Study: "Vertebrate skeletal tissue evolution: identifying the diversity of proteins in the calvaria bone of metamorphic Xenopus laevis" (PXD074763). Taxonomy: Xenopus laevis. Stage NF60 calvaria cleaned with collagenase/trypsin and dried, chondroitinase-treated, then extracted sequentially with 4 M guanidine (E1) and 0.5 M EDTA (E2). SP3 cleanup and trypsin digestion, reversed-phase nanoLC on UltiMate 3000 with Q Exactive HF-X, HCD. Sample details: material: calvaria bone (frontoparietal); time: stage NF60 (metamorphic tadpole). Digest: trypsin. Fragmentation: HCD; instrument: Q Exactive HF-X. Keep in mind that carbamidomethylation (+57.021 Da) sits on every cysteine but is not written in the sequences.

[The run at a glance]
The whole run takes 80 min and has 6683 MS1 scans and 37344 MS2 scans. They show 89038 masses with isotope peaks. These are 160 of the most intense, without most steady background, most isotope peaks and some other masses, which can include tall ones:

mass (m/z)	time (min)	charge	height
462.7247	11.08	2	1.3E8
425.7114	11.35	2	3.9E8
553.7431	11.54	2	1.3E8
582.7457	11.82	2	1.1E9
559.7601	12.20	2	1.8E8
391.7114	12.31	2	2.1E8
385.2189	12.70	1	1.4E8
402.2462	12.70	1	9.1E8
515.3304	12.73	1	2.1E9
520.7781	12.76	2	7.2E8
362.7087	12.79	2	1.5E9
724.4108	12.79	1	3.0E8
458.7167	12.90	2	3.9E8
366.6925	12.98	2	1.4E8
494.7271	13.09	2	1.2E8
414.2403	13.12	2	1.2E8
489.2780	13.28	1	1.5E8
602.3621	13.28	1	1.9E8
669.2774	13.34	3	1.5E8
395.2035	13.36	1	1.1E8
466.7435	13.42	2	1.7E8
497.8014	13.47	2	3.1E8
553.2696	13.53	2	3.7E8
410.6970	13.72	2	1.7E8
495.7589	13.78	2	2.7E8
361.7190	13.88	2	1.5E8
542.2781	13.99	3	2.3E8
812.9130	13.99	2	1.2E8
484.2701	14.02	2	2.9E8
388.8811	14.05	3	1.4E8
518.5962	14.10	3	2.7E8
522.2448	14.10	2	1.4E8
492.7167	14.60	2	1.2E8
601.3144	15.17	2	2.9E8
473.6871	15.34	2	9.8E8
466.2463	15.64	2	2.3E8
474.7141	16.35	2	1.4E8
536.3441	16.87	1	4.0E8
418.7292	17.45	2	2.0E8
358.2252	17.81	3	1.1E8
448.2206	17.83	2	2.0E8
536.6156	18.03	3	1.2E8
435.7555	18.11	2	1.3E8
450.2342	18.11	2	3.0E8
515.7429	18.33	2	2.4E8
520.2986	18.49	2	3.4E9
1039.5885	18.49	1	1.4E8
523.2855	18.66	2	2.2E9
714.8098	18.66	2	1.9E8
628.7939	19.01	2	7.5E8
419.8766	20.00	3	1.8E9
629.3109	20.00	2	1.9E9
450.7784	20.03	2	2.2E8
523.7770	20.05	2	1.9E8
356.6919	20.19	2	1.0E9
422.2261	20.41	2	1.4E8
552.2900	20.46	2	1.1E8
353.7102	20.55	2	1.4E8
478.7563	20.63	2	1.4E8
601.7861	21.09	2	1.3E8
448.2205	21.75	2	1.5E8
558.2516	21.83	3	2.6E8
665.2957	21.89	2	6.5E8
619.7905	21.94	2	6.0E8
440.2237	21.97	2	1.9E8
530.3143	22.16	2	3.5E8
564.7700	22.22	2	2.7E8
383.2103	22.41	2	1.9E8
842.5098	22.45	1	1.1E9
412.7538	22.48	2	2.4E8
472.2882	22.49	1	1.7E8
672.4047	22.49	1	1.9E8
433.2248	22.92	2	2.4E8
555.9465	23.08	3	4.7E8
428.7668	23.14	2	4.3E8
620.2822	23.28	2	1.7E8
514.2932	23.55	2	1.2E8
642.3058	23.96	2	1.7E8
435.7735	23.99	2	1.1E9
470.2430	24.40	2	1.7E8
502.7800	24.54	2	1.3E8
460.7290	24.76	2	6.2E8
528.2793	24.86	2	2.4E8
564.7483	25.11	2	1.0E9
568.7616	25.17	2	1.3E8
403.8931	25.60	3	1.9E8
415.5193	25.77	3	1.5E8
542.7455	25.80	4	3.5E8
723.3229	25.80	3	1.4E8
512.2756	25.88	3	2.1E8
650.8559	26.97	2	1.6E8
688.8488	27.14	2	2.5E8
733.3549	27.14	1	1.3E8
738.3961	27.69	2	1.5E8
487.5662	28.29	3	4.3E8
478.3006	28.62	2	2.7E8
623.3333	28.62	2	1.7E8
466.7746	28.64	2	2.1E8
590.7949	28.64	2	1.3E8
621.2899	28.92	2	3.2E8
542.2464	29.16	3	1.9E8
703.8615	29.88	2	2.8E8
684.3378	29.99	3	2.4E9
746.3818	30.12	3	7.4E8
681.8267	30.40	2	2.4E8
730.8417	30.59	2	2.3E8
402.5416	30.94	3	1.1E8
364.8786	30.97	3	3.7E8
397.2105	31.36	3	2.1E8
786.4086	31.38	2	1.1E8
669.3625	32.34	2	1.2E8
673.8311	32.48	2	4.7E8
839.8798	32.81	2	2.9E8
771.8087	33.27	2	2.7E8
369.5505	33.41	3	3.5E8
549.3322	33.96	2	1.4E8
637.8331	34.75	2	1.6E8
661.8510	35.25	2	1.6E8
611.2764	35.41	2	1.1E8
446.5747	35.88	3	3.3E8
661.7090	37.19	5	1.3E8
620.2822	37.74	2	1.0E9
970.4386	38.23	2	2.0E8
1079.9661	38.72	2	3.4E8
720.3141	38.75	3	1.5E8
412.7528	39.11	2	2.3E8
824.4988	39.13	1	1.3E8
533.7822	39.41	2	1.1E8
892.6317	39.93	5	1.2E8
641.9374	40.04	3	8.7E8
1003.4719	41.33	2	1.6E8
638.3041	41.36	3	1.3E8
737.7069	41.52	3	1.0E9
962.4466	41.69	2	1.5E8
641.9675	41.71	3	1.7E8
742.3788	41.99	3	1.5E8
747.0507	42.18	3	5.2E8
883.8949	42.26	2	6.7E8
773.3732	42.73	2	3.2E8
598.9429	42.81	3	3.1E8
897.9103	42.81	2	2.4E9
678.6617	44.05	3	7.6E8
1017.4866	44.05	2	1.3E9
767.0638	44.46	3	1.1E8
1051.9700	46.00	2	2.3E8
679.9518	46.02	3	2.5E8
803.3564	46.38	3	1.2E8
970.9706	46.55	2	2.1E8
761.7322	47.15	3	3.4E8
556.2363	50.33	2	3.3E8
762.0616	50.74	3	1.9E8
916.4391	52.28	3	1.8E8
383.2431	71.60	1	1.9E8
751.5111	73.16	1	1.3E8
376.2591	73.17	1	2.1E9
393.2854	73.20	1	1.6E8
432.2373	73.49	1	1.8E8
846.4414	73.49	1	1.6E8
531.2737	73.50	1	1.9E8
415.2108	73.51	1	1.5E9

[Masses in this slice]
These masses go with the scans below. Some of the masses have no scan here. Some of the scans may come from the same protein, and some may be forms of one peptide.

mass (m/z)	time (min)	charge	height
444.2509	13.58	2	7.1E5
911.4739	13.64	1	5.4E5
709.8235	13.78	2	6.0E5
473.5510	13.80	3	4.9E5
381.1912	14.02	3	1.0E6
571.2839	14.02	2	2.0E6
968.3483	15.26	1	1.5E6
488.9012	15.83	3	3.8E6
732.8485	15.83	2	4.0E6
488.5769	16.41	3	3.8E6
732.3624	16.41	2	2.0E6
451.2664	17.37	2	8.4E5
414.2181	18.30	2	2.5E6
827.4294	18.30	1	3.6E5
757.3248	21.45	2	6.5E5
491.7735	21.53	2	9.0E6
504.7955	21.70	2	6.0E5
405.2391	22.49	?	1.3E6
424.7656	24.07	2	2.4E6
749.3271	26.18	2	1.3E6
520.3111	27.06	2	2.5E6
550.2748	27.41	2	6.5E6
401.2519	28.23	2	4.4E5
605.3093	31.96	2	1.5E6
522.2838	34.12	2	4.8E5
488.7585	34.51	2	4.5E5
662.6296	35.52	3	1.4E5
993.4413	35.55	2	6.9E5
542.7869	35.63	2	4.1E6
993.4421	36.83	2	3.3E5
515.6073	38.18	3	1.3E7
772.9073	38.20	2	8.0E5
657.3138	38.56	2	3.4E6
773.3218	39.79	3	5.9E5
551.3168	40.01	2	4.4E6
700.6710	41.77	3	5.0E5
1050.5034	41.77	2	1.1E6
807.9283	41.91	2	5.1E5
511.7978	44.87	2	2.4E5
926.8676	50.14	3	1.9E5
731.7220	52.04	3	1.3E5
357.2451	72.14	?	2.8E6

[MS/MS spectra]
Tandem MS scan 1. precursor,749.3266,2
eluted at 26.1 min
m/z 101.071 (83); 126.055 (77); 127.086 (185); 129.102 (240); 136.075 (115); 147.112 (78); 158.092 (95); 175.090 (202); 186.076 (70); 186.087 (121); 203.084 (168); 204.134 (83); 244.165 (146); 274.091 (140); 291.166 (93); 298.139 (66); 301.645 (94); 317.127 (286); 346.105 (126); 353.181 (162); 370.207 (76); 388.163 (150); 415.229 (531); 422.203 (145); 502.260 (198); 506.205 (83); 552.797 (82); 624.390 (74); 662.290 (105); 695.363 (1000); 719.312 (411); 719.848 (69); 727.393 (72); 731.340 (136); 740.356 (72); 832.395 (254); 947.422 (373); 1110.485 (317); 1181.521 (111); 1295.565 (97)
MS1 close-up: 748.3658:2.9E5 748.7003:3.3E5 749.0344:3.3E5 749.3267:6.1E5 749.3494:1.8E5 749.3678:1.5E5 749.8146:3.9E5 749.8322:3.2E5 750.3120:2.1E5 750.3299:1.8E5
Peaks accounted for:
129.10 → y1-H2O
136.08 → imm(Y)
147.11 → y1
158.09 → internal NA-CO
175.09 → a2
186.09 → internal NA
203.08 → b2
204.13 → y2
317.13 → b3
388.16 → b4
415.23 → y5
502.26 → y6
662.29 → y7
719.31 → y8
832.40 → y9
947.42 → y10
1110.49 → y11
1181.52 → y12
1295.57 → y13
Proposed peptide: AMNAYDLGCSPGGGK
Assignment confidence: 99%
Other candidates: none
From: Complement C4 gamma chain (XELAEV_18039156mg, A0A974C709)

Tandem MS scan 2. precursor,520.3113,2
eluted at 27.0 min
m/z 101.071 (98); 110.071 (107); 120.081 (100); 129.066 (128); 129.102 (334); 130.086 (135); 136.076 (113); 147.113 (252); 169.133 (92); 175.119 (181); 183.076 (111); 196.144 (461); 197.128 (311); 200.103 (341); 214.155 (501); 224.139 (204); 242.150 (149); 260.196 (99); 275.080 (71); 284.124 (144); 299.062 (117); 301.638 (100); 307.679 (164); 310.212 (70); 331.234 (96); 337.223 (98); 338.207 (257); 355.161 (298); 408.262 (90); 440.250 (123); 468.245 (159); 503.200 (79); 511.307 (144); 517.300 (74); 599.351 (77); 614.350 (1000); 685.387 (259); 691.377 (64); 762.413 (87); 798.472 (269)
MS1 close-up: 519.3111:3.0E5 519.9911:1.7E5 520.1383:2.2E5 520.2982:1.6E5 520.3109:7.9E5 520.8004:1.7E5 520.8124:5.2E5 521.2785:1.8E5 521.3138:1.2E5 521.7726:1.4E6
Peaks accounted for:
101.07 → a1
129.10 → y1-H2O
130.09 → y1-NH3
147.11 → y1
214.16 → a2
224.14 → b2-H2O
242.15 → b2
260.20 → y2
284.12 → internal PGE
307.68 → y6^2
331.23 → y3
337.22 → b3-H2O
338.21 → b3-NH3
355.16 → internal APGE
408.26 → b4-H2O
468.25 → internal PGEAL
511.31 → precursor-H2O^2
517.30 → y5
614.35 → y6
685.39 → y7
691.38 → b7-H2O
762.41 → b8-H2O
798.47 → y8
Proposed peptide: QILAPGEALK
Assignment confidence: 99%
Other candidates: none
From: Complement C4 gamma chain (XELAEV_18039156mg, A0A974C709)

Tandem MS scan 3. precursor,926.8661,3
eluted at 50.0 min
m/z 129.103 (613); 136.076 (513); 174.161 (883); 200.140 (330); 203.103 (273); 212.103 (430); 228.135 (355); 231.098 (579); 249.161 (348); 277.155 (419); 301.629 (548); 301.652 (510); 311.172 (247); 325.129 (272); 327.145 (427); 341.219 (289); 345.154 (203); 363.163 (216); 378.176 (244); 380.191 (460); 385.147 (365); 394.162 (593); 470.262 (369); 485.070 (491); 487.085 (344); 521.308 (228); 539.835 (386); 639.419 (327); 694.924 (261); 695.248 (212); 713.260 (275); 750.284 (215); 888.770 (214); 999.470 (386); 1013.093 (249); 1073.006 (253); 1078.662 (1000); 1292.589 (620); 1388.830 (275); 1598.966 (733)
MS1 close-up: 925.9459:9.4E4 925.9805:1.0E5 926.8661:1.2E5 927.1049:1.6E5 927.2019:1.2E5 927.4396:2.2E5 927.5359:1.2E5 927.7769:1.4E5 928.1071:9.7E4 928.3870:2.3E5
Peaks accounted for:
129.10 → y1-H2O
200.14 → a2
228.14 → b2
311.17 → internal PNV
341.22 → b3
470.26 → b4
521.31 → internal PLPNV
539.84 → y11^2
639.42 → y6
694.92 → y14^2
1013.09 → y20^2
1078.66 → y11
1388.83 → y14
1598.97 → y16
Proposed peptide: NLLEVQGPETVPLPNVPAASLPAKPVK
Assignment confidence: 90%
Other candidates: none
From: Charged multivesicular body protein 4b (chmp4b, Q5XGW6)

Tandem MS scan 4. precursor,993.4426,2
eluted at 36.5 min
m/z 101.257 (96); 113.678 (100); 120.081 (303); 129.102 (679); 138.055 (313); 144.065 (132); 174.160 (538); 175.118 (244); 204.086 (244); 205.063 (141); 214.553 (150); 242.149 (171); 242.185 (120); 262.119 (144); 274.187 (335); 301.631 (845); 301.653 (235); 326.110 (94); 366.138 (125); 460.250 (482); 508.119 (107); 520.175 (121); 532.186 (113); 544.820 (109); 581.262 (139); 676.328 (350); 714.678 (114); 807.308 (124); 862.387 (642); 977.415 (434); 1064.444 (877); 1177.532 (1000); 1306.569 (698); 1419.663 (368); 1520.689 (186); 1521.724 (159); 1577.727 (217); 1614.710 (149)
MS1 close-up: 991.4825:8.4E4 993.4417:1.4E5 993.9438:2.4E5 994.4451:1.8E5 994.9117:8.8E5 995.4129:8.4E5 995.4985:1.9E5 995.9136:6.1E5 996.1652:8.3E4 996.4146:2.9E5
Peaks accounted for:
120.08 → imm(F)
175.12 → y1
205.06 → internal M[Oxidation]G
262.12 → b2
274.19 → y2
460.25 → y4
676.33 → y6
862.39 → y8
977.42 → y9
1064.44 → y10
1177.53 → y11
1306.57 → y12
1419.66 → y13
1520.69 → y14
1577.73 → y15
Proposed peptide: FNM[Oxidation]GTLELSDGETDGEVR
Assignment confidence: 99%
Other candidates: none
From: Protein AMBP (ambp.L, Q7SZ46)

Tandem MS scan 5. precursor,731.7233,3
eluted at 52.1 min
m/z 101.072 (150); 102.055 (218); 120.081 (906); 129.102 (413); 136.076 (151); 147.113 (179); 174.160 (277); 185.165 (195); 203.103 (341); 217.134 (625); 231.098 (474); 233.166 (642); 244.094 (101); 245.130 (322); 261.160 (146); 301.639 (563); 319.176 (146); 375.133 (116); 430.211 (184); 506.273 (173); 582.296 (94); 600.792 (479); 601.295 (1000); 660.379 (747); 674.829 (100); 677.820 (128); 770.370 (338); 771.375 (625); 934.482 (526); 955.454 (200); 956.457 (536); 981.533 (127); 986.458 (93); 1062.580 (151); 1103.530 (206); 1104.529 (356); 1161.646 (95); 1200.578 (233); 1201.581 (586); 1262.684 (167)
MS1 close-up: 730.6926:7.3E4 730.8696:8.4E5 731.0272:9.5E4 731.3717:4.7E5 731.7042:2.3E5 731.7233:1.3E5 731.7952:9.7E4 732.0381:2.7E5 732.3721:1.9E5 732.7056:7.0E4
Peaks accounted for:
102.06 → imm(E)
120.08 → imm(F)
203.10 → a2
231.10 → b2
245.13 → y4-NH3^2
375.13 → internal NEM
506.27 → y4
934.48 → y8
981.53 → y17^2
1062.58 → y9
1161.65 → y10
1262.68 → y11
Proposed peptide: TEVNEMLITVKPSMIPSFR via the M+1 peak
Assignment confidence: 90%
Other candidates: none
From: Complement C4 gamma chain (XELAEV_18039156mg, A0A974C709)

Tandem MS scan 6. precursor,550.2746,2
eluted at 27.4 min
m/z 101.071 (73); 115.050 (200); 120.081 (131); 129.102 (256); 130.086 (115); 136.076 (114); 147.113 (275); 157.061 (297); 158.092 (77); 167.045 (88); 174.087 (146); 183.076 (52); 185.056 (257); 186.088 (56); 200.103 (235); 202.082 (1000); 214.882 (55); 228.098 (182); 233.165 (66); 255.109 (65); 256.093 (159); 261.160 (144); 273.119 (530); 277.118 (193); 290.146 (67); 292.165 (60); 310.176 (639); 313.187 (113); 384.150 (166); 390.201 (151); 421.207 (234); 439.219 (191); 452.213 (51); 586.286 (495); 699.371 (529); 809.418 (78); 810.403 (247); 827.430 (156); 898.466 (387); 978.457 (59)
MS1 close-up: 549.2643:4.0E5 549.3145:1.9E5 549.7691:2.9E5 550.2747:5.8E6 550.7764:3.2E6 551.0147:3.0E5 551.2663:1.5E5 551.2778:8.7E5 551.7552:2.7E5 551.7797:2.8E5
Peaks accounted for:
101.07 → imm(Q)
120.08 → imm(F)
129.10 → y1-H2O
130.09 → y1-NH3
136.08 → imm(Y)
147.11 → y1
158.09 → internal NA-CO
174.09 → a2
185.06 → b2-NH3
186.09 → internal NA
200.10 → internal AQ
202.08 → b2
233.17 → internal LF-CO
255.11 → b3-H2O
256.09 → b3-NH3
261.16 → internal LF
273.12 → b3
277.12 → internal FE
292.17 → y2-H2O
310.18 → y2
313.19 → internal AQL
384.15 → b4-NH3
390.20 → internal LFE
421.21 → y3-H2O
439.22 → y3
586.29 → y4
699.37 → y5
809.42 → y6-H2O
810.40 → y6-NH3
827.43 → y6
898.47 → y7
Proposed peptide: SNAQLFEYK
Assignment confidence: 99%
Other candidates: none
From: Complement C4 gamma chain (XELAEV_18039156mg, A0A974C709)

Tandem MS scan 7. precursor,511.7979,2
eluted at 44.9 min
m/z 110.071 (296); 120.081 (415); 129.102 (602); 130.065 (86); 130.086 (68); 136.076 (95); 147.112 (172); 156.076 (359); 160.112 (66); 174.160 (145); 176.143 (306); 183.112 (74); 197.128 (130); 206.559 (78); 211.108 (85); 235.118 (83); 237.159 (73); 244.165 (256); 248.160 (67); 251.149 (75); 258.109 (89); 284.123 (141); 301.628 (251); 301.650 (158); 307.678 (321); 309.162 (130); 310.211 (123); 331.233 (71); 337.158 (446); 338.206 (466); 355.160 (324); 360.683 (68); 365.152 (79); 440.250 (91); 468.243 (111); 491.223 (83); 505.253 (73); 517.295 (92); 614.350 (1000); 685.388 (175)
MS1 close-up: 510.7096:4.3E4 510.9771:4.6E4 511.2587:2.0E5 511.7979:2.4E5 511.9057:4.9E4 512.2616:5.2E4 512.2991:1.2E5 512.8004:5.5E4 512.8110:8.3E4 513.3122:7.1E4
Against scan 2, the neutral mass is about 17.03 Da lighter. The peaks in common include scan 2's y1, y3, y5, y6, y6^2 and y7.
Peaks accounted for:
129.10 → y1-H2O
130.09 → y1-NH3
147.11 → y1
197.13 → a2
258.11 → internal GEA
284.12 → internal PGE
307.68 → y6^2
310.21 → a3
331.23 → y3
338.21 → b3
355.16 → internal APGE
468.24 → internal PGEAL
517.30 → y5
614.35 → y6
685.39 → y7
Proposed peptide: [Gln->pyro-Glu]-QILAPGEALK
Assignment confidence: 99%
Other candidates: none
From: Complement C4 gamma chain (XELAEV_18039156mg, A0A974C709)

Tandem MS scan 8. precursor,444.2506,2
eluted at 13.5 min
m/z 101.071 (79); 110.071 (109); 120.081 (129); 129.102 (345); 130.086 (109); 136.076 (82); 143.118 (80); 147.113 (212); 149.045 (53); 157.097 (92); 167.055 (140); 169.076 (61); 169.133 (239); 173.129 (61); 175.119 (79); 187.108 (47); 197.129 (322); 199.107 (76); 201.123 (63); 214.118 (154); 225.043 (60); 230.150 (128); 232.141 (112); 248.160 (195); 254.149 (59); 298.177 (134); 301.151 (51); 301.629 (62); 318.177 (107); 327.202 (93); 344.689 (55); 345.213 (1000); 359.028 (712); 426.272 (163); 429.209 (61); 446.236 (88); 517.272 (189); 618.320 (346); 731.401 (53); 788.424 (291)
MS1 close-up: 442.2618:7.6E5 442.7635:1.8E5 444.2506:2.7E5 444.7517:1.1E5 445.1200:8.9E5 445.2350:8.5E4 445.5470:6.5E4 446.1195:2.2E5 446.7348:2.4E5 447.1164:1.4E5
Peaks accounted for:
101.07 → imm(Q)
129.10 → a2
130.09 → y1-NH3
147.11 → y1
157.10 → b2
187.11 → y2-NH3
301.15 → y3-NH3
318.18 → y3
429.21 → y4-NH3
446.24 → y4
517.27 → y5
618.32 → y6
731.40 → y7
788.42 → y8
Proposed peptide: VGITAQNGK
Assignment confidence: 99%
Other candidates: none
From: Complement C4 gamma chain (XELAEV_18039156mg, A0A974C709)

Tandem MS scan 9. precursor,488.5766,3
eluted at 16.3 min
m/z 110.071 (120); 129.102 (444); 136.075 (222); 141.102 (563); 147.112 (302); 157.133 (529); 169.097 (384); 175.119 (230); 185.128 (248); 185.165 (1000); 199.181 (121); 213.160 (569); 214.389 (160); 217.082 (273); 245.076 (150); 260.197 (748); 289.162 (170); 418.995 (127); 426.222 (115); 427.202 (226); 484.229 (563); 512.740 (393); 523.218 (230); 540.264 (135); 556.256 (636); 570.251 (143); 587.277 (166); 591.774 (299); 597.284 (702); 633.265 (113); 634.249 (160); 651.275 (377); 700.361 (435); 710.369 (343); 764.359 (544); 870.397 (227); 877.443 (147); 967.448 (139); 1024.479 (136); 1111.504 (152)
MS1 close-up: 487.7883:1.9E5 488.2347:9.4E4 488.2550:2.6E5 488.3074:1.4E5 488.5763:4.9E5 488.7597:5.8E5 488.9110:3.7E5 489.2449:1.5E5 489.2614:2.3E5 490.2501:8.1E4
Peaks accounted for:
110.07 → imm(H)
141.10 → internal AP-CO
157.13 → a2
169.10 → internal AP
175.12 → y1
185.13 → b2
289.16 → y2
426.22 → y3
427.20 → y12^3
484.23 → y8^2
512.74 → y9^2
540.26 → y4
556.26 → y10^2
591.77 → y11^2
597.28 → y5
710.37 → y6
870.40 → y7
967.45 → y8
1024.48 → y9
1111.50 → y10
Proposed peptide: LAPASGPCLGNHNR
Assignment confidence: 99%
Other candidates: none
From: Protein AMBP (ambp.L, Q7SZ46)

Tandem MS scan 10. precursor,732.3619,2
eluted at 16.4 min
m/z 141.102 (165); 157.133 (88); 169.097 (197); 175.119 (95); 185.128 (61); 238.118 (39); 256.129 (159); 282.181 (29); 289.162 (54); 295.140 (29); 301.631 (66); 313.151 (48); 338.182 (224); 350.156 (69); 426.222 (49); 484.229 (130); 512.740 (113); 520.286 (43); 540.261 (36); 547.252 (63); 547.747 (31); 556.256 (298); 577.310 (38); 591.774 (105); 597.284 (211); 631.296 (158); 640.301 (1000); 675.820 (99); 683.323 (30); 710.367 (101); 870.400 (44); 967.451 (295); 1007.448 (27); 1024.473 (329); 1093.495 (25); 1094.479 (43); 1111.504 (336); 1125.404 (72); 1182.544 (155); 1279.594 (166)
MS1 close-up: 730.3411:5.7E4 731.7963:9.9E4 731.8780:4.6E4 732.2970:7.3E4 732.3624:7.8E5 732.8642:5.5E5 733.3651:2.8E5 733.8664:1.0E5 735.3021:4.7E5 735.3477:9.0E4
Same neutral mass as scan 9, at another charge and at about the same time. Shared peaks include scan 9's y7, y8, y8^2, y9, y9^2, y10, y10^2 and y11^2.
Peaks accounted for:
141.10 → internal AP-CO
157.13 → a2
169.10 → internal AP
175.12 → y1
185.13 → b2
238.12 → internal PAS-H2O
256.13 → internal PAS
282.18 → b3
289.16 → y2
313.15 → internal PASG
426.22 → y3
484.23 → y8^2
512.74 → y9^2
540.26 → y4
547.25 → y10-H2O^2
547.75 → y10-NH3^2
556.26 → y10^2
591.77 → y11^2
597.28 → y5
631.30 → y12-H2O^2
640.30 → y12^2
675.82 → y13^2
710.37 → y6
870.40 → y7
967.45 → y8
1007.45 → y9-NH3
1024.47 → y9
1093.50 → y10-H2O
1094.48 → y10-NH3
1111.50 → y10
1182.54 → y11
1279.59 → y12
Proposed peptide: LAPASGPCLGNHNR
Assignment confidence: 99%
Other candidates: none
From: Protein AMBP (ambp.L, Q7SZ46)

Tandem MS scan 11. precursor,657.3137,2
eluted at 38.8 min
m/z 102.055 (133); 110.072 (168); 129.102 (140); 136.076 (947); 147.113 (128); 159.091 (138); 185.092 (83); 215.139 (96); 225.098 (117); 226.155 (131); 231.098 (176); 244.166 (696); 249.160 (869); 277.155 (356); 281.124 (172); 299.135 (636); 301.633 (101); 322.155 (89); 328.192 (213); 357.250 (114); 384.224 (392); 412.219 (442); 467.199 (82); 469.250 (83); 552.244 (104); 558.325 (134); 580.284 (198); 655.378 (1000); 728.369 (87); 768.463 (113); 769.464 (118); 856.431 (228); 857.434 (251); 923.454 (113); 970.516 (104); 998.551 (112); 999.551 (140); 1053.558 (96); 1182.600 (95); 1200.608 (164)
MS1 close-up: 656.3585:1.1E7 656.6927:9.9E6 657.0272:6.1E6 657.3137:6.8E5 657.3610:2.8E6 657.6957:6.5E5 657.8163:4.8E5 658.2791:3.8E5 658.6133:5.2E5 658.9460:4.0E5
Peaks accounted for:
129.10 → y1-H2O
136.08 → imm(Y)
147.11 → y1
159.09 → imm(W)
322.16 → a2
552.24 → y5
Proposed peptide: WYDIAIGSTCK
Assignment confidence: 60%
Other candidates: anything else (confidence 40%)
From: Protein AMBP (ambp.L, Q7SZ46), if the peptide is right
Likely co-fragmented peptide: LYLSHNQLTEIPSNLPK, 3+, precursor 656.36. Ions: y2 244.17, b2 277.16, y3 357.25, y5 558.33, y6 655.38, b6 728.37, y7 768.46, b7 856.43, y9 998.55

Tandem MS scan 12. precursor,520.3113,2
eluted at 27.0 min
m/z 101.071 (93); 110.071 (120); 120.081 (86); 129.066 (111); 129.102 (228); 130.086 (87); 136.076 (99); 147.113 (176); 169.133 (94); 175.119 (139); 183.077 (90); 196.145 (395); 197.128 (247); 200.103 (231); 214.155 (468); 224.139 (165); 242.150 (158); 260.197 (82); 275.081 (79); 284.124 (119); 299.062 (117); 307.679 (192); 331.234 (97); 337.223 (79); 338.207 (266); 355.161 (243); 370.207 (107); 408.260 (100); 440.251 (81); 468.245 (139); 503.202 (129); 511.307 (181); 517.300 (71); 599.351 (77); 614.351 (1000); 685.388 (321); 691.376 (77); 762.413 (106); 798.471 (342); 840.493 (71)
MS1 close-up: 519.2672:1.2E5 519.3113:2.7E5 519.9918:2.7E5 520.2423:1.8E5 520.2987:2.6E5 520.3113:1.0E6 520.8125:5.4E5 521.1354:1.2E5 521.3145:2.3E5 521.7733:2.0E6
The same precursor as scan 2 and at about the same time. Recurring here: scan 2's y1, y2, y3, y5, y6, y6^2, y7 and y8.
Peaks accounted for:
101.07 → a1
129.10 → y1-H2O
130.09 → y1-NH3
147.11 → y1
214.16 → a2
224.14 → b2-H2O
242.15 → b2
260.20 → y2
284.12 → internal PGE
307.68 → y6^2
331.23 → y3
337.22 → b3-H2O
338.21 → b3-NH3
355.16 → internal APGE
408.26 → b4-H2O
468.25 → internal PGEAL
511.31 → precursor-H2O^2
517.30 → y5
614.35 → y6
685.39 → y7
691.38 → b7-H2O
762.41 → b8-H2O
798.47 → y8
Proposed peptide: QILAPGEALK
Assignment confidence: 99%
Other candidates: none
From: Complement C4 gamma chain (XELAEV_18039156mg, A0A974C709)

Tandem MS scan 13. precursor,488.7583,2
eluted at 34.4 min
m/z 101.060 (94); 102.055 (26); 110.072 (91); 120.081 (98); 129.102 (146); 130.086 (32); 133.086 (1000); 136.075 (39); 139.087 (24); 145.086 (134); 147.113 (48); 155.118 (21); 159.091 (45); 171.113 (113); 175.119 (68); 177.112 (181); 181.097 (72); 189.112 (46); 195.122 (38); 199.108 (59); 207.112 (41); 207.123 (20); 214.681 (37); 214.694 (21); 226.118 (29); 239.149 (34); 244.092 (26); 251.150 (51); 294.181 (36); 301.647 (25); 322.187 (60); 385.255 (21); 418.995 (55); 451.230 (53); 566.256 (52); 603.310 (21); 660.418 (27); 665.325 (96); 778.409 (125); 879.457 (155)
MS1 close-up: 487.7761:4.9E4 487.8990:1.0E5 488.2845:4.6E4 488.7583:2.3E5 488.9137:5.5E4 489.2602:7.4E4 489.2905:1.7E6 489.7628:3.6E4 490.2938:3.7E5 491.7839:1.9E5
Peaks accounted for:
102.06 → imm(E)
120.08 → imm(F)
171.11 → a2
175.12 → y1
181.10 → b2-H2O
199.11 → b2
294.18 → b3-H2O
322.19 → y2
451.23 → y3
566.26 → y4
665.33 → y5
778.41 → y6
879.46 → y7
Proposed peptide: PTLVDEFR
Assignment confidence: 99%
Other candidates: none
From: Protein AMBP (ambp.L, Q7SZ46)

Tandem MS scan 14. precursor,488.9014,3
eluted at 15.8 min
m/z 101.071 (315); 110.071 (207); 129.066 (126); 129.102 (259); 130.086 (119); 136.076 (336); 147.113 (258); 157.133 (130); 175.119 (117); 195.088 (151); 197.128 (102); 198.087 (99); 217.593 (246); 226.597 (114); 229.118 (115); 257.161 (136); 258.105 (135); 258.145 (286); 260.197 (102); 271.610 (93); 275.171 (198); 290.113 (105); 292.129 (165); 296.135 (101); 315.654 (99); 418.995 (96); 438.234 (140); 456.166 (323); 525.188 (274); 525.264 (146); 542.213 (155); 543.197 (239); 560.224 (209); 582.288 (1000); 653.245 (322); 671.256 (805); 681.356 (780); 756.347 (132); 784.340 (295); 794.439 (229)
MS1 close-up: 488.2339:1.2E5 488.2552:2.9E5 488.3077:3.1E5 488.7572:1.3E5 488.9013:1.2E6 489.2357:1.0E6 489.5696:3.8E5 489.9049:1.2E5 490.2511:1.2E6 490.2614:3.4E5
Peaks accounted for:
101.07 → imm(Q)
110.07 → imm(H)
129.10 → y1-H2O
130.09 → y1-NH3
136.08 → imm(Y)
147.11 → y1
195.09 → b2
257.16 → y2-H2O
258.15 → y2-NH3
275.17 → y2
292.13 → internal YQ
296.14 → b3
438.23 → y3
456.17 → b4
525.19 → b5-H2O
525.26 → y4
543.20 → b5
582.29 → y5
653.25 → b6-H2O
671.26 → b6
681.36 → y6
756.35 → a7
784.34 → b7
794.44 → y7
Proposed peptide: HGTCSQIVGSYQK
Assignment confidence: 99%
Other candidates: none
From: Protein AMBP (ambp.L, Q7SZ46)

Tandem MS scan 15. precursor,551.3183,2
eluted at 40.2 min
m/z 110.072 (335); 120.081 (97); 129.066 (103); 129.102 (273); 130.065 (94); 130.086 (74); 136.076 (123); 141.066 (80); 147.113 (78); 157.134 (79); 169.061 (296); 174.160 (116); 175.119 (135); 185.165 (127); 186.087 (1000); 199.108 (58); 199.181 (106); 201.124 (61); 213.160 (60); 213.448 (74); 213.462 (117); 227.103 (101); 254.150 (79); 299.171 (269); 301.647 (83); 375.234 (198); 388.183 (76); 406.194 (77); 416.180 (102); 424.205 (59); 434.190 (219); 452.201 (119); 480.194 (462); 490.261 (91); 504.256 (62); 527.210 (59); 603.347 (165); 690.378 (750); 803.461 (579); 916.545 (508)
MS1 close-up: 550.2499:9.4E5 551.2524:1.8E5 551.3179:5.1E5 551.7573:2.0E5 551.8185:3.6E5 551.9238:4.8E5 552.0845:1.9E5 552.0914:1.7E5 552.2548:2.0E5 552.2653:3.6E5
Peaks accounted for:
169.06 → b2-NH3
175.12 → y1
186.09 → b2
201.12 → internal LS
299.17 → b3
375.23 → y3
490.26 → y4
603.35 → y5
690.38 → y6
803.46 → y7
916.55 → y8
Proposed peptide: GQLLSLDSIR
Assignment confidence: 99%
Other candidates: none
From: Complement C4 gamma chain (XELAEV_18039156mg, A0A974C709)

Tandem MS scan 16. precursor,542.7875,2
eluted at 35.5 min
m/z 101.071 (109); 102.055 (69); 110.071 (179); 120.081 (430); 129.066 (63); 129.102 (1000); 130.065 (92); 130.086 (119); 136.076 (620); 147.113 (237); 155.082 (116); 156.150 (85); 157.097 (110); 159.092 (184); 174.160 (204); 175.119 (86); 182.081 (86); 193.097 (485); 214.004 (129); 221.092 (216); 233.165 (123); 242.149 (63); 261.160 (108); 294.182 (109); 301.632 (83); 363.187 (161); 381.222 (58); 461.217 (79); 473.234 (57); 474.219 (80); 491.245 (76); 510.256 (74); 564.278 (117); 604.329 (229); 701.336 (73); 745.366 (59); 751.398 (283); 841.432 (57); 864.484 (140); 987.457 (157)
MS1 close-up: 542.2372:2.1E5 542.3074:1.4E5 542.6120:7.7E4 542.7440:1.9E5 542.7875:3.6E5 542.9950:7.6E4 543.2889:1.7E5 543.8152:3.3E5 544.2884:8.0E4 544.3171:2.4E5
Peaks accounted for:
101.07 → imm(Q)
120.08 → imm(F)
129.10 → y1-H2O
130.09 → y1-NH3
136.08 → imm(Y)
147.11 → y1
193.10 → a2
221.09 → b2
233.17 → internal LF-CO
242.15 → internal IQ
261.16 → internal LF
363.19 → y3
473.23 → y4-H2O
474.22 → y4-NH3
491.25 → y4
604.33 → y5
751.40 → y6
864.48 → y7
Proposed peptide: GYLFIQTDK
Assignment confidence: 40%
Other candidates: GYIFLQTDK (confidence 40%); GYIFIQTDK (confidence 15%)
The sequence fits with Ile and with Leu.
From: Complement C4 gamma chain (XELAEV_18039156mg, A0A974C709)

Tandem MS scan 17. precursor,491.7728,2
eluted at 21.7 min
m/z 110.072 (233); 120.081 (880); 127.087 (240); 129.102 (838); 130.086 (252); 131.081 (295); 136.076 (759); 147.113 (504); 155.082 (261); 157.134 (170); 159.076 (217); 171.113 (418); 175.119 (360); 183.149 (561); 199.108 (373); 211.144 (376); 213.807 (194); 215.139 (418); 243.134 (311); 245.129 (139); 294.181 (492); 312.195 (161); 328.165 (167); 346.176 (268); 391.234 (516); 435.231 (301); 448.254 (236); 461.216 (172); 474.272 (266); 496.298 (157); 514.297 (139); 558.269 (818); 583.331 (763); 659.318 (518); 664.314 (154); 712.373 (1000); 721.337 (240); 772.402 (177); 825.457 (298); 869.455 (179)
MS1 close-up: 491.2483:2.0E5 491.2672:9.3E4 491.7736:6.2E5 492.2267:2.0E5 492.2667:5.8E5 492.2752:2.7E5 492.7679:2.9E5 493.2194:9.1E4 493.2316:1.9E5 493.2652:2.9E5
Peaks accounted for:
129.10 → y1-H2O
130.09 → y1-NH3
147.11 → y1
183.15 → a2
211.14 → b2
435.23 → y8^2
461.22 → y4
558.27 → y5
659.32 → y6
772.40 → y7
869.46 → y8
Proposed peptide: LPITPGPCK
Assignment confidence: 99%
Other candidates: none
From: Protein AMBP (ambp.L, Q7SZ46)

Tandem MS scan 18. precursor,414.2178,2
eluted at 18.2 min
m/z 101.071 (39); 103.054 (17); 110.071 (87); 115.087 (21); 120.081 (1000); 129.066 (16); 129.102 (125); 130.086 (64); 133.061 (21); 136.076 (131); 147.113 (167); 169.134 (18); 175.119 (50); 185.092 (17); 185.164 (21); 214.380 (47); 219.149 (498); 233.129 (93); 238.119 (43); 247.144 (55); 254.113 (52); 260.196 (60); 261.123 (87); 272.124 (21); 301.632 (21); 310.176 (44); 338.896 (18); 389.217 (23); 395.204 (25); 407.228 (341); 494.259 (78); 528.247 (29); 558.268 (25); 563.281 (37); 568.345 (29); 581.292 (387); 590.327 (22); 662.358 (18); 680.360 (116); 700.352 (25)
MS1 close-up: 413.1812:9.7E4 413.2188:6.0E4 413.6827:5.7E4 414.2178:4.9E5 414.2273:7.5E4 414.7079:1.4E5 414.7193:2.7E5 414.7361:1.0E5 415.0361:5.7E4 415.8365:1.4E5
Peaks accounted for:
120.08 → imm(F)
129.10 → y1-H2O
130.09 → y1-NH3
136.08 → imm(Y)
147.11 → y1
185.09 → internal SP
219.15 → a2
233.13 → internal PY-CO
247.14 → b2
254.11 → internal SSP-H2O
261.12 → internal PY
272.12 → internal SSP
310.18 → y2
389.22 → y3-H2O
407.23 → y3
494.26 → y4
563.28 → y5-H2O
581.29 → y5
680.36 → y6
Proposed peptide: FVSSPYK
Assignment confidence: 99%
Other candidates: none
From: Complement C4 gamma chain (XELAEV_18039156mg, A0A974C709)

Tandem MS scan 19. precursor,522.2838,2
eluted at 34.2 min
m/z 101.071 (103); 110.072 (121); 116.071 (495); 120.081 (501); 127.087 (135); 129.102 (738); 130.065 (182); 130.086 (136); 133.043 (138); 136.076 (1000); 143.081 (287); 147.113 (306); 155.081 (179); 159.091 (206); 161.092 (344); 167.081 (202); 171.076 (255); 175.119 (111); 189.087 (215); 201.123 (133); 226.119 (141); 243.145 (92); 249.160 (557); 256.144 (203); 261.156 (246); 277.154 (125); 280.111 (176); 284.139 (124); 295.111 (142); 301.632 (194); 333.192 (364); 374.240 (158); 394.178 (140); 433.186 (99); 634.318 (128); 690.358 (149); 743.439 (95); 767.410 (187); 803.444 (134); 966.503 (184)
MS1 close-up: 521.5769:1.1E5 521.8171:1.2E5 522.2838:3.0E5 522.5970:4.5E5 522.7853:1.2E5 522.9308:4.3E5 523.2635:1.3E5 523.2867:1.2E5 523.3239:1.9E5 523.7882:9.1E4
Peaks accounted for:
129.10 → y1-H2O
130.09 → y1-NH3
136.08 → imm(Y)
147.11 → y1
243.15 → y2-H2O
249.16 → a2
261.16 → y2
277.15 → b2
374.24 → y3
394.18 → internal YMV
767.41 → y6
Proposed peptide: IYYMVLNK
Assignment confidence: 98%
Other candidates: none
From: Complement C4 gamma chain (XELAEV_18039156mg, A0A974C709)

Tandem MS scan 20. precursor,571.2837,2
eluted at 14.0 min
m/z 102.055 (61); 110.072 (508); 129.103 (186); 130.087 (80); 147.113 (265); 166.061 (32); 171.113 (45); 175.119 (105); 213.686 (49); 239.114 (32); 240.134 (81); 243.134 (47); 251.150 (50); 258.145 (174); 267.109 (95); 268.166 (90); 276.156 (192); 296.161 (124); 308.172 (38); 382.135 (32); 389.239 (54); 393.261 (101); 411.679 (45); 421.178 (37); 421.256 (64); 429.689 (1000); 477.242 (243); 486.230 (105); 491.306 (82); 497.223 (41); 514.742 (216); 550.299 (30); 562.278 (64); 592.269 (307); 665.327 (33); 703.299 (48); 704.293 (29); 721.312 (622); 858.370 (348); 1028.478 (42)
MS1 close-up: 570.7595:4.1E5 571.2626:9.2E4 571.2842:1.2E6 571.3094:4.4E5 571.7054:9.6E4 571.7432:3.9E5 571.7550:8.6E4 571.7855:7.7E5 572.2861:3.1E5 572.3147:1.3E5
Peaks accounted for:
102.06 → imm(E)
110.07 → imm(H)
171.11 → b2
175.12 → y1
239.11 → internal HE-CO
251.15 → internal IH
267.11 → internal HE
308.17 → internal GIH
382.14 → internal HED
393.26 → a4
421.18 → y7-NH3^2
421.26 → b4
429.69 → y7^2
477.24 → y4
486.23 → y8^2
514.74 → y9^2
550.30 → b5
562.28 → precursor-H2O^2
592.27 → y5
665.33 → b6
703.30 → y6-H2O
721.31 → y6
858.37 → y7
1028.48 → y9
Proposed peptide: LGIHEDSTNR
Assignment confidence: 99%
Other candidates: none
From: Heat shock cognate protein HSP 90-beta (hsp90ab1, Q6AZV1)

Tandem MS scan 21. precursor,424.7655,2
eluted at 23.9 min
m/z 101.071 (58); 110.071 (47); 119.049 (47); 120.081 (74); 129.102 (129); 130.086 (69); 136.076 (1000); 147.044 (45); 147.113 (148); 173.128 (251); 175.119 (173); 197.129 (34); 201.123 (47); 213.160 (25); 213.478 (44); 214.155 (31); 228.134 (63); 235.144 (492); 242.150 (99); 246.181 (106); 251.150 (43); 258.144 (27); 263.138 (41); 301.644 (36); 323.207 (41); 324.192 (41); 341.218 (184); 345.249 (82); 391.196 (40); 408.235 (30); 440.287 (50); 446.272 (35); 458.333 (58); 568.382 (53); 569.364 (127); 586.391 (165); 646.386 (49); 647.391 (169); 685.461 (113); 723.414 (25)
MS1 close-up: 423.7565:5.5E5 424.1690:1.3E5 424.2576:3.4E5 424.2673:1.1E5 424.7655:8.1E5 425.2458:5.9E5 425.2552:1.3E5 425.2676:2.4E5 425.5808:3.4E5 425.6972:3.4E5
Peaks accounted for:
101.07 → imm(Q)
129.10 → y1-H2O
130.09 → y1-NH3
136.08 → imm(Y)
147.11 → y1
213.16 → internal LV
214.16 → internal QL-CO
228.13 → internal VQ
235.14 → a2
242.15 → internal QL
246.18 → y2
263.14 → b2
341.22 → internal VQL
345.25 → y3
391.20 → b3
440.29 → internal VQLV
458.33 → y4
569.36 → y5-NH3
586.39 → y5
685.46 → y6
Proposed peptide: YVQLVVK
Assignment confidence: 99%
Other candidates: none
From: Complement C4 gamma chain (XELAEV_18039156mg, A0A974C709)

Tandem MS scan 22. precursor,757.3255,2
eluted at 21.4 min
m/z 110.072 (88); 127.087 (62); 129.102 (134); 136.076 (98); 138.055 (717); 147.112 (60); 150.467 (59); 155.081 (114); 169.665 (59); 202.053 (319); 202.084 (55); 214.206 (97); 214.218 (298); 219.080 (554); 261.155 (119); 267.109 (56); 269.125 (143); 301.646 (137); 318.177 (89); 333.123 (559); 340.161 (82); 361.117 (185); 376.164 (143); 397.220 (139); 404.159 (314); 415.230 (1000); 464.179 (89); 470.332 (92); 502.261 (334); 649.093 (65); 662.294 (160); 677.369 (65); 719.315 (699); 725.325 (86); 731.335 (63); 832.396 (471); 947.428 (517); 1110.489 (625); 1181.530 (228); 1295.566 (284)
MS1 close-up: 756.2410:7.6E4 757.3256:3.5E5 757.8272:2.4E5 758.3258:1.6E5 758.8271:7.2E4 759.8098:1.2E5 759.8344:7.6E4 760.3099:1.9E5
Compared with scan 1, this peptide measures about 16.00 Da heavier. The peaks in common include scan 1's y6, y7, y8, y9, y10, y11, y12 and y13. Shifted by that mass: that scan's b2 to 219.08, b3 to 333.12, b4 to 404.16.
Peaks accounted for:
129.10 → y1-H2O
136.08 → imm(Y)
147.11 → y1
155.08 → b2-CH4SO
219.08 → b2
261.16 → y3
269.13 → b3-CH4SO
318.18 → y4
333.12 → b3
340.16 → b4-CH4SO
376.16 → a4
404.16 → b4
415.23 → y5
464.18 → internal NAYD
502.26 → y6
662.29 → y7
719.32 → y8
725.33 → precursor-CH4SO^2
731.34 → b7-CH4SO
832.40 → y9
947.43 → y10
1110.49 → y11
1181.53 → y12
1295.57 → y13
Proposed peptide: AM[Oxidation]NAYDLGCSPGGGK
Assignment confidence: 99%
Other candidates: none
From: Complement C4 gamma chain (XELAEV_18039156mg, A0A974C709)

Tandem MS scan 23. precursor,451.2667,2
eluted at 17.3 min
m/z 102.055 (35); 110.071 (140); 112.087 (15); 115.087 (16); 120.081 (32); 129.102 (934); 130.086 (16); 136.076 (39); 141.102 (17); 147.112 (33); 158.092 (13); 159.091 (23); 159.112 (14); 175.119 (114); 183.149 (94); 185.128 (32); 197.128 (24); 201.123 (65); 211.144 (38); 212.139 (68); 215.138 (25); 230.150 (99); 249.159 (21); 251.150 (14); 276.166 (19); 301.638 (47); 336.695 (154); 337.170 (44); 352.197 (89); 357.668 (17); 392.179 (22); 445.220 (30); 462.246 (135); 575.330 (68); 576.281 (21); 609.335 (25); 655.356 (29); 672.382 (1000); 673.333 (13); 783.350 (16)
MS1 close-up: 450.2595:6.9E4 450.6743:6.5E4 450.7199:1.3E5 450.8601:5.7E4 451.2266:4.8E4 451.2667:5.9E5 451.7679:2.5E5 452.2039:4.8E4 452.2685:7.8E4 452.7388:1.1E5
Peaks accounted for:
112.09 → imm(R-NH3)
158.09 → y1-NH3
159.09 → imm(W)
175.12 → y1
183.15 → internal PI-CO
211.14 → internal PI
212.14 → b2-H2O
230.15 → b2
276.17 → y2
336.70 → y5^2
445.22 → y3-NH3
462.25 → y3
575.33 → y4
609.34 → b5-NH3
655.36 → y5-NH3
672.38 → y5
Proposed peptide: TKPIWTR
Assignment confidence: 90%
Other candidates: none
From: Heat shock cognate protein HSP 90-beta (hsp90ab1, Q6AZV1)

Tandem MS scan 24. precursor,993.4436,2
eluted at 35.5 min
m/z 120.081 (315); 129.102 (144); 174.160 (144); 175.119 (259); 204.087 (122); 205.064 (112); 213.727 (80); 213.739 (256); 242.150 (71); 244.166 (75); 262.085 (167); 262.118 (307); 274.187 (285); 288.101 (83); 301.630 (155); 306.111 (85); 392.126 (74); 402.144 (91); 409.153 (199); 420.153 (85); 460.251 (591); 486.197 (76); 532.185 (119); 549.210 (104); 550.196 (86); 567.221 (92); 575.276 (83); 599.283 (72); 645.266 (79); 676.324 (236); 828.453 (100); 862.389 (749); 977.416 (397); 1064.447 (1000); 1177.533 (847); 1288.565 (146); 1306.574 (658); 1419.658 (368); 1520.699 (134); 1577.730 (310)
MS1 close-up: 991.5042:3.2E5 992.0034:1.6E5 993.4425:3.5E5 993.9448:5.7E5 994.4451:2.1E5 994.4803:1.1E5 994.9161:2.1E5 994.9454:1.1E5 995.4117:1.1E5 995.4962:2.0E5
The same precursor as scan 4. Shared peaks include scan 4's y8, y9, y10, y11, y12, y13, y14 and y15.
Peaks accounted for:
120.08 → imm(F)
175.12 → y1
205.06 → internal M[Oxidation]G
262.09 → internal NM[Oxidation]
262.12 → b2
274.19 → y2
288.10 → internal M[Oxidation]GT-H2O
306.11 → internal M[Oxidation]GT
392.13 → b3-NH3
409.15 → b3
420.15 → internal NM[Oxidation]GT
460.25 → y4
549.21 → b5-H2O
550.20 → b5-NH3
567.22 → b5
575.28 → y5
676.32 → y6
862.39 → y8
977.42 → y9
1064.45 → y10
1177.53 → y11
1288.57 → y12-H2O
1306.57 → y12
1419.66 → y13
1520.70 → y14
1577.73 → y15
Proposed peptide: FNM[Oxidation]GTLELSDGETDGEVR
Assignment confidence: 99%
Other candidates: none
From: Protein AMBP (ambp.L, Q7SZ46)

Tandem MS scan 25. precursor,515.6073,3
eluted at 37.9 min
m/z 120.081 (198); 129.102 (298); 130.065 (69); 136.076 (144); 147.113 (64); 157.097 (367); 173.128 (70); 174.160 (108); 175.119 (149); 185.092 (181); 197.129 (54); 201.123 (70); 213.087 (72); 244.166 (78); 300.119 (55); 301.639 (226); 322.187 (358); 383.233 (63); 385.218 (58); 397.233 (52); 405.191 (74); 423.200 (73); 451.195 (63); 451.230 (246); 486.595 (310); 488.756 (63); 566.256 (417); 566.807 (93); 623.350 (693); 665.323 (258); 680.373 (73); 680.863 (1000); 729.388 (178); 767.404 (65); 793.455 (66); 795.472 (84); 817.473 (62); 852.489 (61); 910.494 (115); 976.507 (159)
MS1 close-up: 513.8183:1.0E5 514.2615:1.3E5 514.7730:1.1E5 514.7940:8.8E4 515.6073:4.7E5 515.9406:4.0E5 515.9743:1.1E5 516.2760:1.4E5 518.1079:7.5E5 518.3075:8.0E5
Against scan 13, the neutral mass is about 568.30 Da heavier. Shared peaks include scan 13's y1, y2, y3, y4 and y5. Moved by the same mass: scan 13's b2 to 767.40 (b7 here).
Peaks accounted for:
120.08 → imm(F)
157.10 → a2
175.12 → y1
185.09 → b2
213.09 → internal PD
300.12 → b3
322.19 → y2
385.22 → internal DLR
451.23 → y3
486.60 → y12^3
488.76 → y8^2
566.26 → y4
566.81 → y9^2
623.35 → y10^2
665.32 → y5
680.37 → internal PDLRPT
680.86 → y11^2
729.39 → y12^2
767.40 → b7
976.51 → y8
Proposed peptide: SPDLRPTLVDEFR
Assignment confidence: 99%
Other candidates: none
From: Protein AMBP (ambp.L, Q7SZ46)

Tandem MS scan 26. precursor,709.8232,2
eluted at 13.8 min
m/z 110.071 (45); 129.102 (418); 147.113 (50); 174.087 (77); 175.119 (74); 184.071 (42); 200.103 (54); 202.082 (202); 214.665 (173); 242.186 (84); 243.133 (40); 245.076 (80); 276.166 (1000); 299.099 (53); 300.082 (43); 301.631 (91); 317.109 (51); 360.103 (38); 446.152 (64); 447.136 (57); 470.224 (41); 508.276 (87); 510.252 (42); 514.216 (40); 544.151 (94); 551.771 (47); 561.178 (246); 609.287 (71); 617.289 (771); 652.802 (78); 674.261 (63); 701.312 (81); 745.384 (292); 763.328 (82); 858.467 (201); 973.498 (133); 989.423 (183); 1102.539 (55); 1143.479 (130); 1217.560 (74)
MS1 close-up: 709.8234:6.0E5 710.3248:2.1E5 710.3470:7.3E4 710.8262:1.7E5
Peaks accounted for:
174.09 → a2
175.12 → y1
184.07 → b2-H2O
202.08 → b2
242.19 → internal IK
245.08 → internal DE
276.17 → y2
299.10 → b3-H2O
300.08 → b3-NH3
317.11 → b3
360.10 → internal DED
446.15 → b4
447.14 → internal SDED
470.22 → internal KPED
544.15 → b5-NH3
551.77 → y9^2
561.18 → b5
609.29 → y10^2
617.29 → y5
652.80 → y11^2
674.26 → b6
701.31 → precursor-NH3^2
745.38 → y6
858.47 → y7
973.50 → y8
1102.54 → y9
1143.48 → b10
1217.56 → y10
Proposed peptide: NSDEDIKPEDTR
Assignment confidence: 99%
Other candidates: none
From: a variant or close relative of Complement C4 gamma chain (XELAEV_18039156mg, A0A974C709)

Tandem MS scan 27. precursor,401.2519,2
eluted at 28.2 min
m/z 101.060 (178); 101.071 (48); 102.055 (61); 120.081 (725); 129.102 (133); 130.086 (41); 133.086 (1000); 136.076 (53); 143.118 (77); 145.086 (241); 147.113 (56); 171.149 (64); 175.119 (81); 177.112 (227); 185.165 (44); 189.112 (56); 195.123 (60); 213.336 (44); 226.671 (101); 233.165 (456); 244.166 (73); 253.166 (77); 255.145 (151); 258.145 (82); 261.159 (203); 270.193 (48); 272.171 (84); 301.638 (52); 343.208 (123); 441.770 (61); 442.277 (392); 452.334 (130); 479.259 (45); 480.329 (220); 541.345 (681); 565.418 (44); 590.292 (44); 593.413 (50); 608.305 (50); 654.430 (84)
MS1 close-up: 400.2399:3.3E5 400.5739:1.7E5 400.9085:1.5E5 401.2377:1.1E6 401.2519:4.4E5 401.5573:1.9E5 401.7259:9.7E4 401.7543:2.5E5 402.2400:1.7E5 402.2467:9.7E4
Peaks accounted for:
120.08 → imm(F)
175.12 → y1
233.17 → a2
255.15 → y2-NH3
261.16 → b2
272.17 → y2
343.21 → y3
442.28 → y4
541.35 → y5
654.43 → y6
Proposed peptide: FLVVAPR
Assignment confidence: 99%
Other candidates: none
From: Complement C4 gamma chain (XELAEV_18039156mg, A0A974C709)

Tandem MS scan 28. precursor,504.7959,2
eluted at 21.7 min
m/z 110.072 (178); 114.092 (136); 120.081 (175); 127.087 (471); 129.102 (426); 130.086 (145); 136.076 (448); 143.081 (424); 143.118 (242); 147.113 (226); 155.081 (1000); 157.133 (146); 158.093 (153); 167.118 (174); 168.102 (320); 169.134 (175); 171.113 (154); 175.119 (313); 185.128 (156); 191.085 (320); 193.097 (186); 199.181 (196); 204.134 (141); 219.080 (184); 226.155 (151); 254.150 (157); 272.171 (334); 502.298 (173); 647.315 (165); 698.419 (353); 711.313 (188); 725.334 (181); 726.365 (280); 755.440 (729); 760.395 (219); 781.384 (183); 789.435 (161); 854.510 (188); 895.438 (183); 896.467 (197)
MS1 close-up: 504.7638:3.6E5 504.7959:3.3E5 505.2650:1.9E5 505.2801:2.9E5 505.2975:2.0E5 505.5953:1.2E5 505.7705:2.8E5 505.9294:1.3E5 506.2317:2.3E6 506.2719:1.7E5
Peaks accounted for:
127.09 → a2
129.10 → y1-H2O
130.09 → y1-NH3
147.11 → y1
155.08 → b2
204.13 → y2
226.16 → a3
254.15 → b3
502.30 → y5
698.42 → y7
755.44 → y8
854.51 → y9
Proposed peptide: GPVGPVGLQGK
Assignment confidence: 99%
Other candidates: none
From: Collagen, type IX, alpha 2 L homeolog precursor (col9a2.L, Q58EW9)

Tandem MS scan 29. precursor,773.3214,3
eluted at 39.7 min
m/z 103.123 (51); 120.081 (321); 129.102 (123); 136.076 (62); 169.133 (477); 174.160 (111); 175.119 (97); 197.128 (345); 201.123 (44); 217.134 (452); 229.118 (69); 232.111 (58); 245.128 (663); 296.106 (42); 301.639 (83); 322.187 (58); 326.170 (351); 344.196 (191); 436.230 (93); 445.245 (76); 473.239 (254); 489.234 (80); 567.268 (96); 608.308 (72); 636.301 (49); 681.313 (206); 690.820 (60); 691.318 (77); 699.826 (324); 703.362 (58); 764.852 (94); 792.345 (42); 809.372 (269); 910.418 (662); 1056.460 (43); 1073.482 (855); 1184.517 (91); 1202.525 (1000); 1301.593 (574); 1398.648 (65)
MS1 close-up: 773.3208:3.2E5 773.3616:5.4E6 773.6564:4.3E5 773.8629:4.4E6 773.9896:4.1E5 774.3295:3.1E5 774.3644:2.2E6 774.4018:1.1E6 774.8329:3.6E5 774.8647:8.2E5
Peaks accounted for:
120.08 → imm(F)
129.10 → y1-H2O
136.08 → imm(Y)
232.11 → a2
Proposed peptide: CVTFSYGGCQGN[Deamidated]GNQFYTEK
Assignment confidence: 40%
Other candidates: CVTFSYGGCQGNGN[Deamidated]QFYTEK (confidence 10%); anything else (confidence 50%)
From: Protein AMBP (ambp.L, Q7SZ46), if the peptide is right

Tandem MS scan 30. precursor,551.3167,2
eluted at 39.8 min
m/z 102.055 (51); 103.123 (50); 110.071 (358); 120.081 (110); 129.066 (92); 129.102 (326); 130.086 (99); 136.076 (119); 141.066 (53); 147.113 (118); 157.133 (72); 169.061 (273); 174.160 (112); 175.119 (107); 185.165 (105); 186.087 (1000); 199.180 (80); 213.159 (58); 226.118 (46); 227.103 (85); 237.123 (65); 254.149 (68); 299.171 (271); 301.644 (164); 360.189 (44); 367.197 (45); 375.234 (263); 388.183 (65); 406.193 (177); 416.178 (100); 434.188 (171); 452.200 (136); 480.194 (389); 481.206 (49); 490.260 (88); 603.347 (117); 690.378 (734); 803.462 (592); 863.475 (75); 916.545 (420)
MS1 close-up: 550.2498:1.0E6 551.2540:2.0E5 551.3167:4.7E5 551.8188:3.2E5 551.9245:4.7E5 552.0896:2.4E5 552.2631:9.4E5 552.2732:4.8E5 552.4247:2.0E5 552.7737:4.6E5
Same precursor as scan 15 and at about the same time. The peaks in common include scan 15's b3, y1, y3, y4, y5, y6, y7 and y8.
Peaks accounted for:
169.06 → b2-NH3
175.12 → y1
186.09 → b2
299.17 → b3
375.23 → y3
490.26 → y4
603.35 → y5
690.38 → y6
803.46 → y7
916.55 → y8
Proposed peptide: GQLLSLDSIR
Assignment confidence: 99%
Other candidates: none
From: Complement C4 gamma chain (XELAEV_18039156mg, A0A974C709)

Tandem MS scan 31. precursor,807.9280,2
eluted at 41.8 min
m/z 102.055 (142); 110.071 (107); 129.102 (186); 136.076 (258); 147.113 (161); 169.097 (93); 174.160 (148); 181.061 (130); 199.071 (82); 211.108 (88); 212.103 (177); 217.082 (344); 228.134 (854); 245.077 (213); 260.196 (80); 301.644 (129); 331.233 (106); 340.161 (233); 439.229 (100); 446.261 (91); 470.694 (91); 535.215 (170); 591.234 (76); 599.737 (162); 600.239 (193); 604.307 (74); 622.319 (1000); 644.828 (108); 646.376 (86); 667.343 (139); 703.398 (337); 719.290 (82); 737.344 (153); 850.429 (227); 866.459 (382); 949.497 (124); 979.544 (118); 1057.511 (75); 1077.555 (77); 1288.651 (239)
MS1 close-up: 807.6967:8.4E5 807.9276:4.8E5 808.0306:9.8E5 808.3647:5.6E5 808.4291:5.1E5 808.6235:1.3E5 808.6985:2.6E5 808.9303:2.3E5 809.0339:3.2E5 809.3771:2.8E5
Peaks accounted for:
129.10 → y1-H2O
147.11 → y1
211.11 → b2-NH3
212.10 → internal PN
228.13 → b2
340.16 → internal PNQ
439.23 → internal VPNQ
604.31 → y6-H2O
622.32 → y6
644.83 → y12^2
667.34 → internal PNQVLD
737.34 → y7
850.43 → y8
949.50 → y9
1077.56 → y10
1288.65 → y12
Proposed peptide: LNVPNQVLDPGSSFK
Assignment confidence: 99%
Other candidates: none
From: Complement C4 gamma chain (XELAEV_18039156mg, A0A974C709)

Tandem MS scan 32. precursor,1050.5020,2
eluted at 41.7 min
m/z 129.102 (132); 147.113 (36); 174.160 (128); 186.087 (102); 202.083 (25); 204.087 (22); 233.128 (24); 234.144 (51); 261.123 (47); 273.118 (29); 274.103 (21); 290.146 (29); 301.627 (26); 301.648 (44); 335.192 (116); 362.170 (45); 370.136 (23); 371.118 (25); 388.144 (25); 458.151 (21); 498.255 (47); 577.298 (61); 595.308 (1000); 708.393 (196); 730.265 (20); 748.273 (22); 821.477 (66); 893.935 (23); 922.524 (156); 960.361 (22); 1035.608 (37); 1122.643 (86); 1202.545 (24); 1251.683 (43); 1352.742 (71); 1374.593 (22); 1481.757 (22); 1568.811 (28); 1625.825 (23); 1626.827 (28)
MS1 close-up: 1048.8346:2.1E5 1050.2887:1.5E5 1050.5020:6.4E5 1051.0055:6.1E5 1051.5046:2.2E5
Peaks accounted for:
129.10 → y1-H2O
147.11 → y1
186.09 → b2
202.08 → internal NS
233.13 → internal PY-CO
234.14 → y2
261.12 → internal PY
273.12 → b3
274.10 → internal GSE
335.19 → y3
362.17 → internal PYT
370.14 → b4-H2O
371.12 → b4-NH3
388.14 → b4
458.15 → b5-NH3
498.26 → y4
577.30 → y5-H2O
595.31 → y5
708.39 → y6
730.27 → b8-H2O
748.27 → b8
821.48 → y7
922.52 → y8
960.36 → b10-H2O
1035.61 → y9
1122.64 → y10
1251.68 → y11
1352.74 → y12
1374.59 → b14-H2O
1568.81 → y14
1625.83 → y15
1626.83 → y15 iso1
Proposed peptide: ANSDSGSETESITLLPYTSK
Assignment confidence: 99%
Other candidates: none
From: Complement C4 gamma chain (XELAEV_18039156mg, A0A974C709)

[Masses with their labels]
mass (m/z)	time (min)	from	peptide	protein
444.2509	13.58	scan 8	VGITAQNGK	Complement C4 gamma chain (A0A974C709)
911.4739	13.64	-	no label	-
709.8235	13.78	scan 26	NSDEDIKPEDTR	a variant or close relative of Complement C4 gamma chain (A0A974C709)
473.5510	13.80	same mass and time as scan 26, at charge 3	NSDEDIKPEDTR	a variant or close relative of Complement C4 gamma chain (A0A974C709)
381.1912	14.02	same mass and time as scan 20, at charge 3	LGIHEDSTNR	hsp90ab1
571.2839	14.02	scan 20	LGIHEDSTNR	hsp90ab1
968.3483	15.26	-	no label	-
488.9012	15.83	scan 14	HGTCSQIVGSYQK	ambp.L
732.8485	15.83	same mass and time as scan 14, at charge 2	HGTCSQIVGSYQK	ambp.L
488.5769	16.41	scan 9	LAPASGPCLGNHNR	ambp.L
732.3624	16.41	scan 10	LAPASGPCLGNHNR	ambp.L
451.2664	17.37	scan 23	TKPIWTR	hsp90ab1
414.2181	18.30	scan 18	FVSSPYK	Complement C4 gamma chain (A0A974C709)
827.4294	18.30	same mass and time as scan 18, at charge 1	FVSSPYK	Complement C4 gamma chain (A0A974C709)
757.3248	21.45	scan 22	AM[Oxidation]NAYDLGCSPGGGK	Complement C4 gamma chain (A0A974C709)
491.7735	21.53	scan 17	LPITPGPCK	ambp.L
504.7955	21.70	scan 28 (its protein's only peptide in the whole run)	GPVGPVGLQGK	col9a2.L (rests on one peptide)
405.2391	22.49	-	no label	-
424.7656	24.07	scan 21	YVQLVVK	Complement C4 gamma chain (A0A974C709)
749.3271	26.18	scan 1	AMNAYDLGCSPGGGK	Complement C4 gamma chain (A0A974C709)
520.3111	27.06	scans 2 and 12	QILAPGEALK	Complement C4 gamma chain (A0A974C709)
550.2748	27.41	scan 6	SNAQLFEYK	Complement C4 gamma chain (A0A974C709)
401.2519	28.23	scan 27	FLVVAPR	Complement C4 gamma chain (A0A974C709)
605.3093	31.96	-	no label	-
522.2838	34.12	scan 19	IYYMVLNK	Complement C4 gamma chain (A0A974C709)
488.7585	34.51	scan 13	PTLVDEFR	ambp.L
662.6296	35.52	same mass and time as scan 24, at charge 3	FNM[Oxidation]GTLELSDGETDGEVR	ambp.L
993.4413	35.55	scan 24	FNM[Oxidation]GTLELSDGETDGEVR	ambp.L
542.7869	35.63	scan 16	GYLFIQTDK (I or L uncertain)	Complement C4 gamma chain (A0A974C709)
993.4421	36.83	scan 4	FNM[Oxidation]GTLELSDGETDGEVR	ambp.L
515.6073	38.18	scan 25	SPDLRPTLVDEFR	ambp.L
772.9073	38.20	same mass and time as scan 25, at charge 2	SPDLRPTLVDEFR	ambp.L
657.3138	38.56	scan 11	WYDIAIGSTCK (uncertain)	ambp.L, if the peptide is right
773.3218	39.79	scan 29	CVTFSYGGCQGN[Deamidated]GNQFYTEK (only a guess)	ambp.L, if the peptide is right
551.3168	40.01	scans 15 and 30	GQLLSLDSIR	Complement C4 gamma chain (A0A974C709)
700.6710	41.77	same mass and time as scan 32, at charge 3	ANSDSGSETESITLLPYTSK	Complement C4 gamma chain (A0A974C709)
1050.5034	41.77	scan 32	ANSDSGSETESITLLPYTSK	Complement C4 gamma chain (A0A974C709)
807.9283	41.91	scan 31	LNVPNQVLDPGSSFK	Complement C4 gamma chain (A0A974C709)
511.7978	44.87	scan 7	[Gln->pyro-Glu]-QILAPGEALK	Complement C4 gamma chain (A0A974C709)
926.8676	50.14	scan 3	NLLEVQGPETVPLPNVPAASLPAKPVK	chmp4b
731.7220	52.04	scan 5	TEVNEMLITVKPSMIPSFR via the M+1 peak	Complement C4 gamma chain (A0A974C709)
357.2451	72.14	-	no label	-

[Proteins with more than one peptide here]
- Scans 1, 2, 5, 6, 7, 8, 12, 15, 16, 18, 19, 21, 22, 26, 27, 30, 31 and 32: 14 peptides of Complement C4 gamma chain (XELAEV_18039156mg, A0A974C709) or of its close relatives.
- Scans 4, 9, 10, 13, 14, 17, 24 and 25: 6 peptides of Protein AMBP (ambp.L, Q7SZ46). These scans cover residues 62-79, 87-99, 152-164, 227-240 and 283-291 of its 342 residues. Scans 11 and 29 may belong here too.
- Scans 20 and 23: 2 peptides of Heat shock cognate protein HSP 90-beta (hsp90ab1, Q6AZV1). These scans cover residues 283-289 and 437-446 of its 722 residues.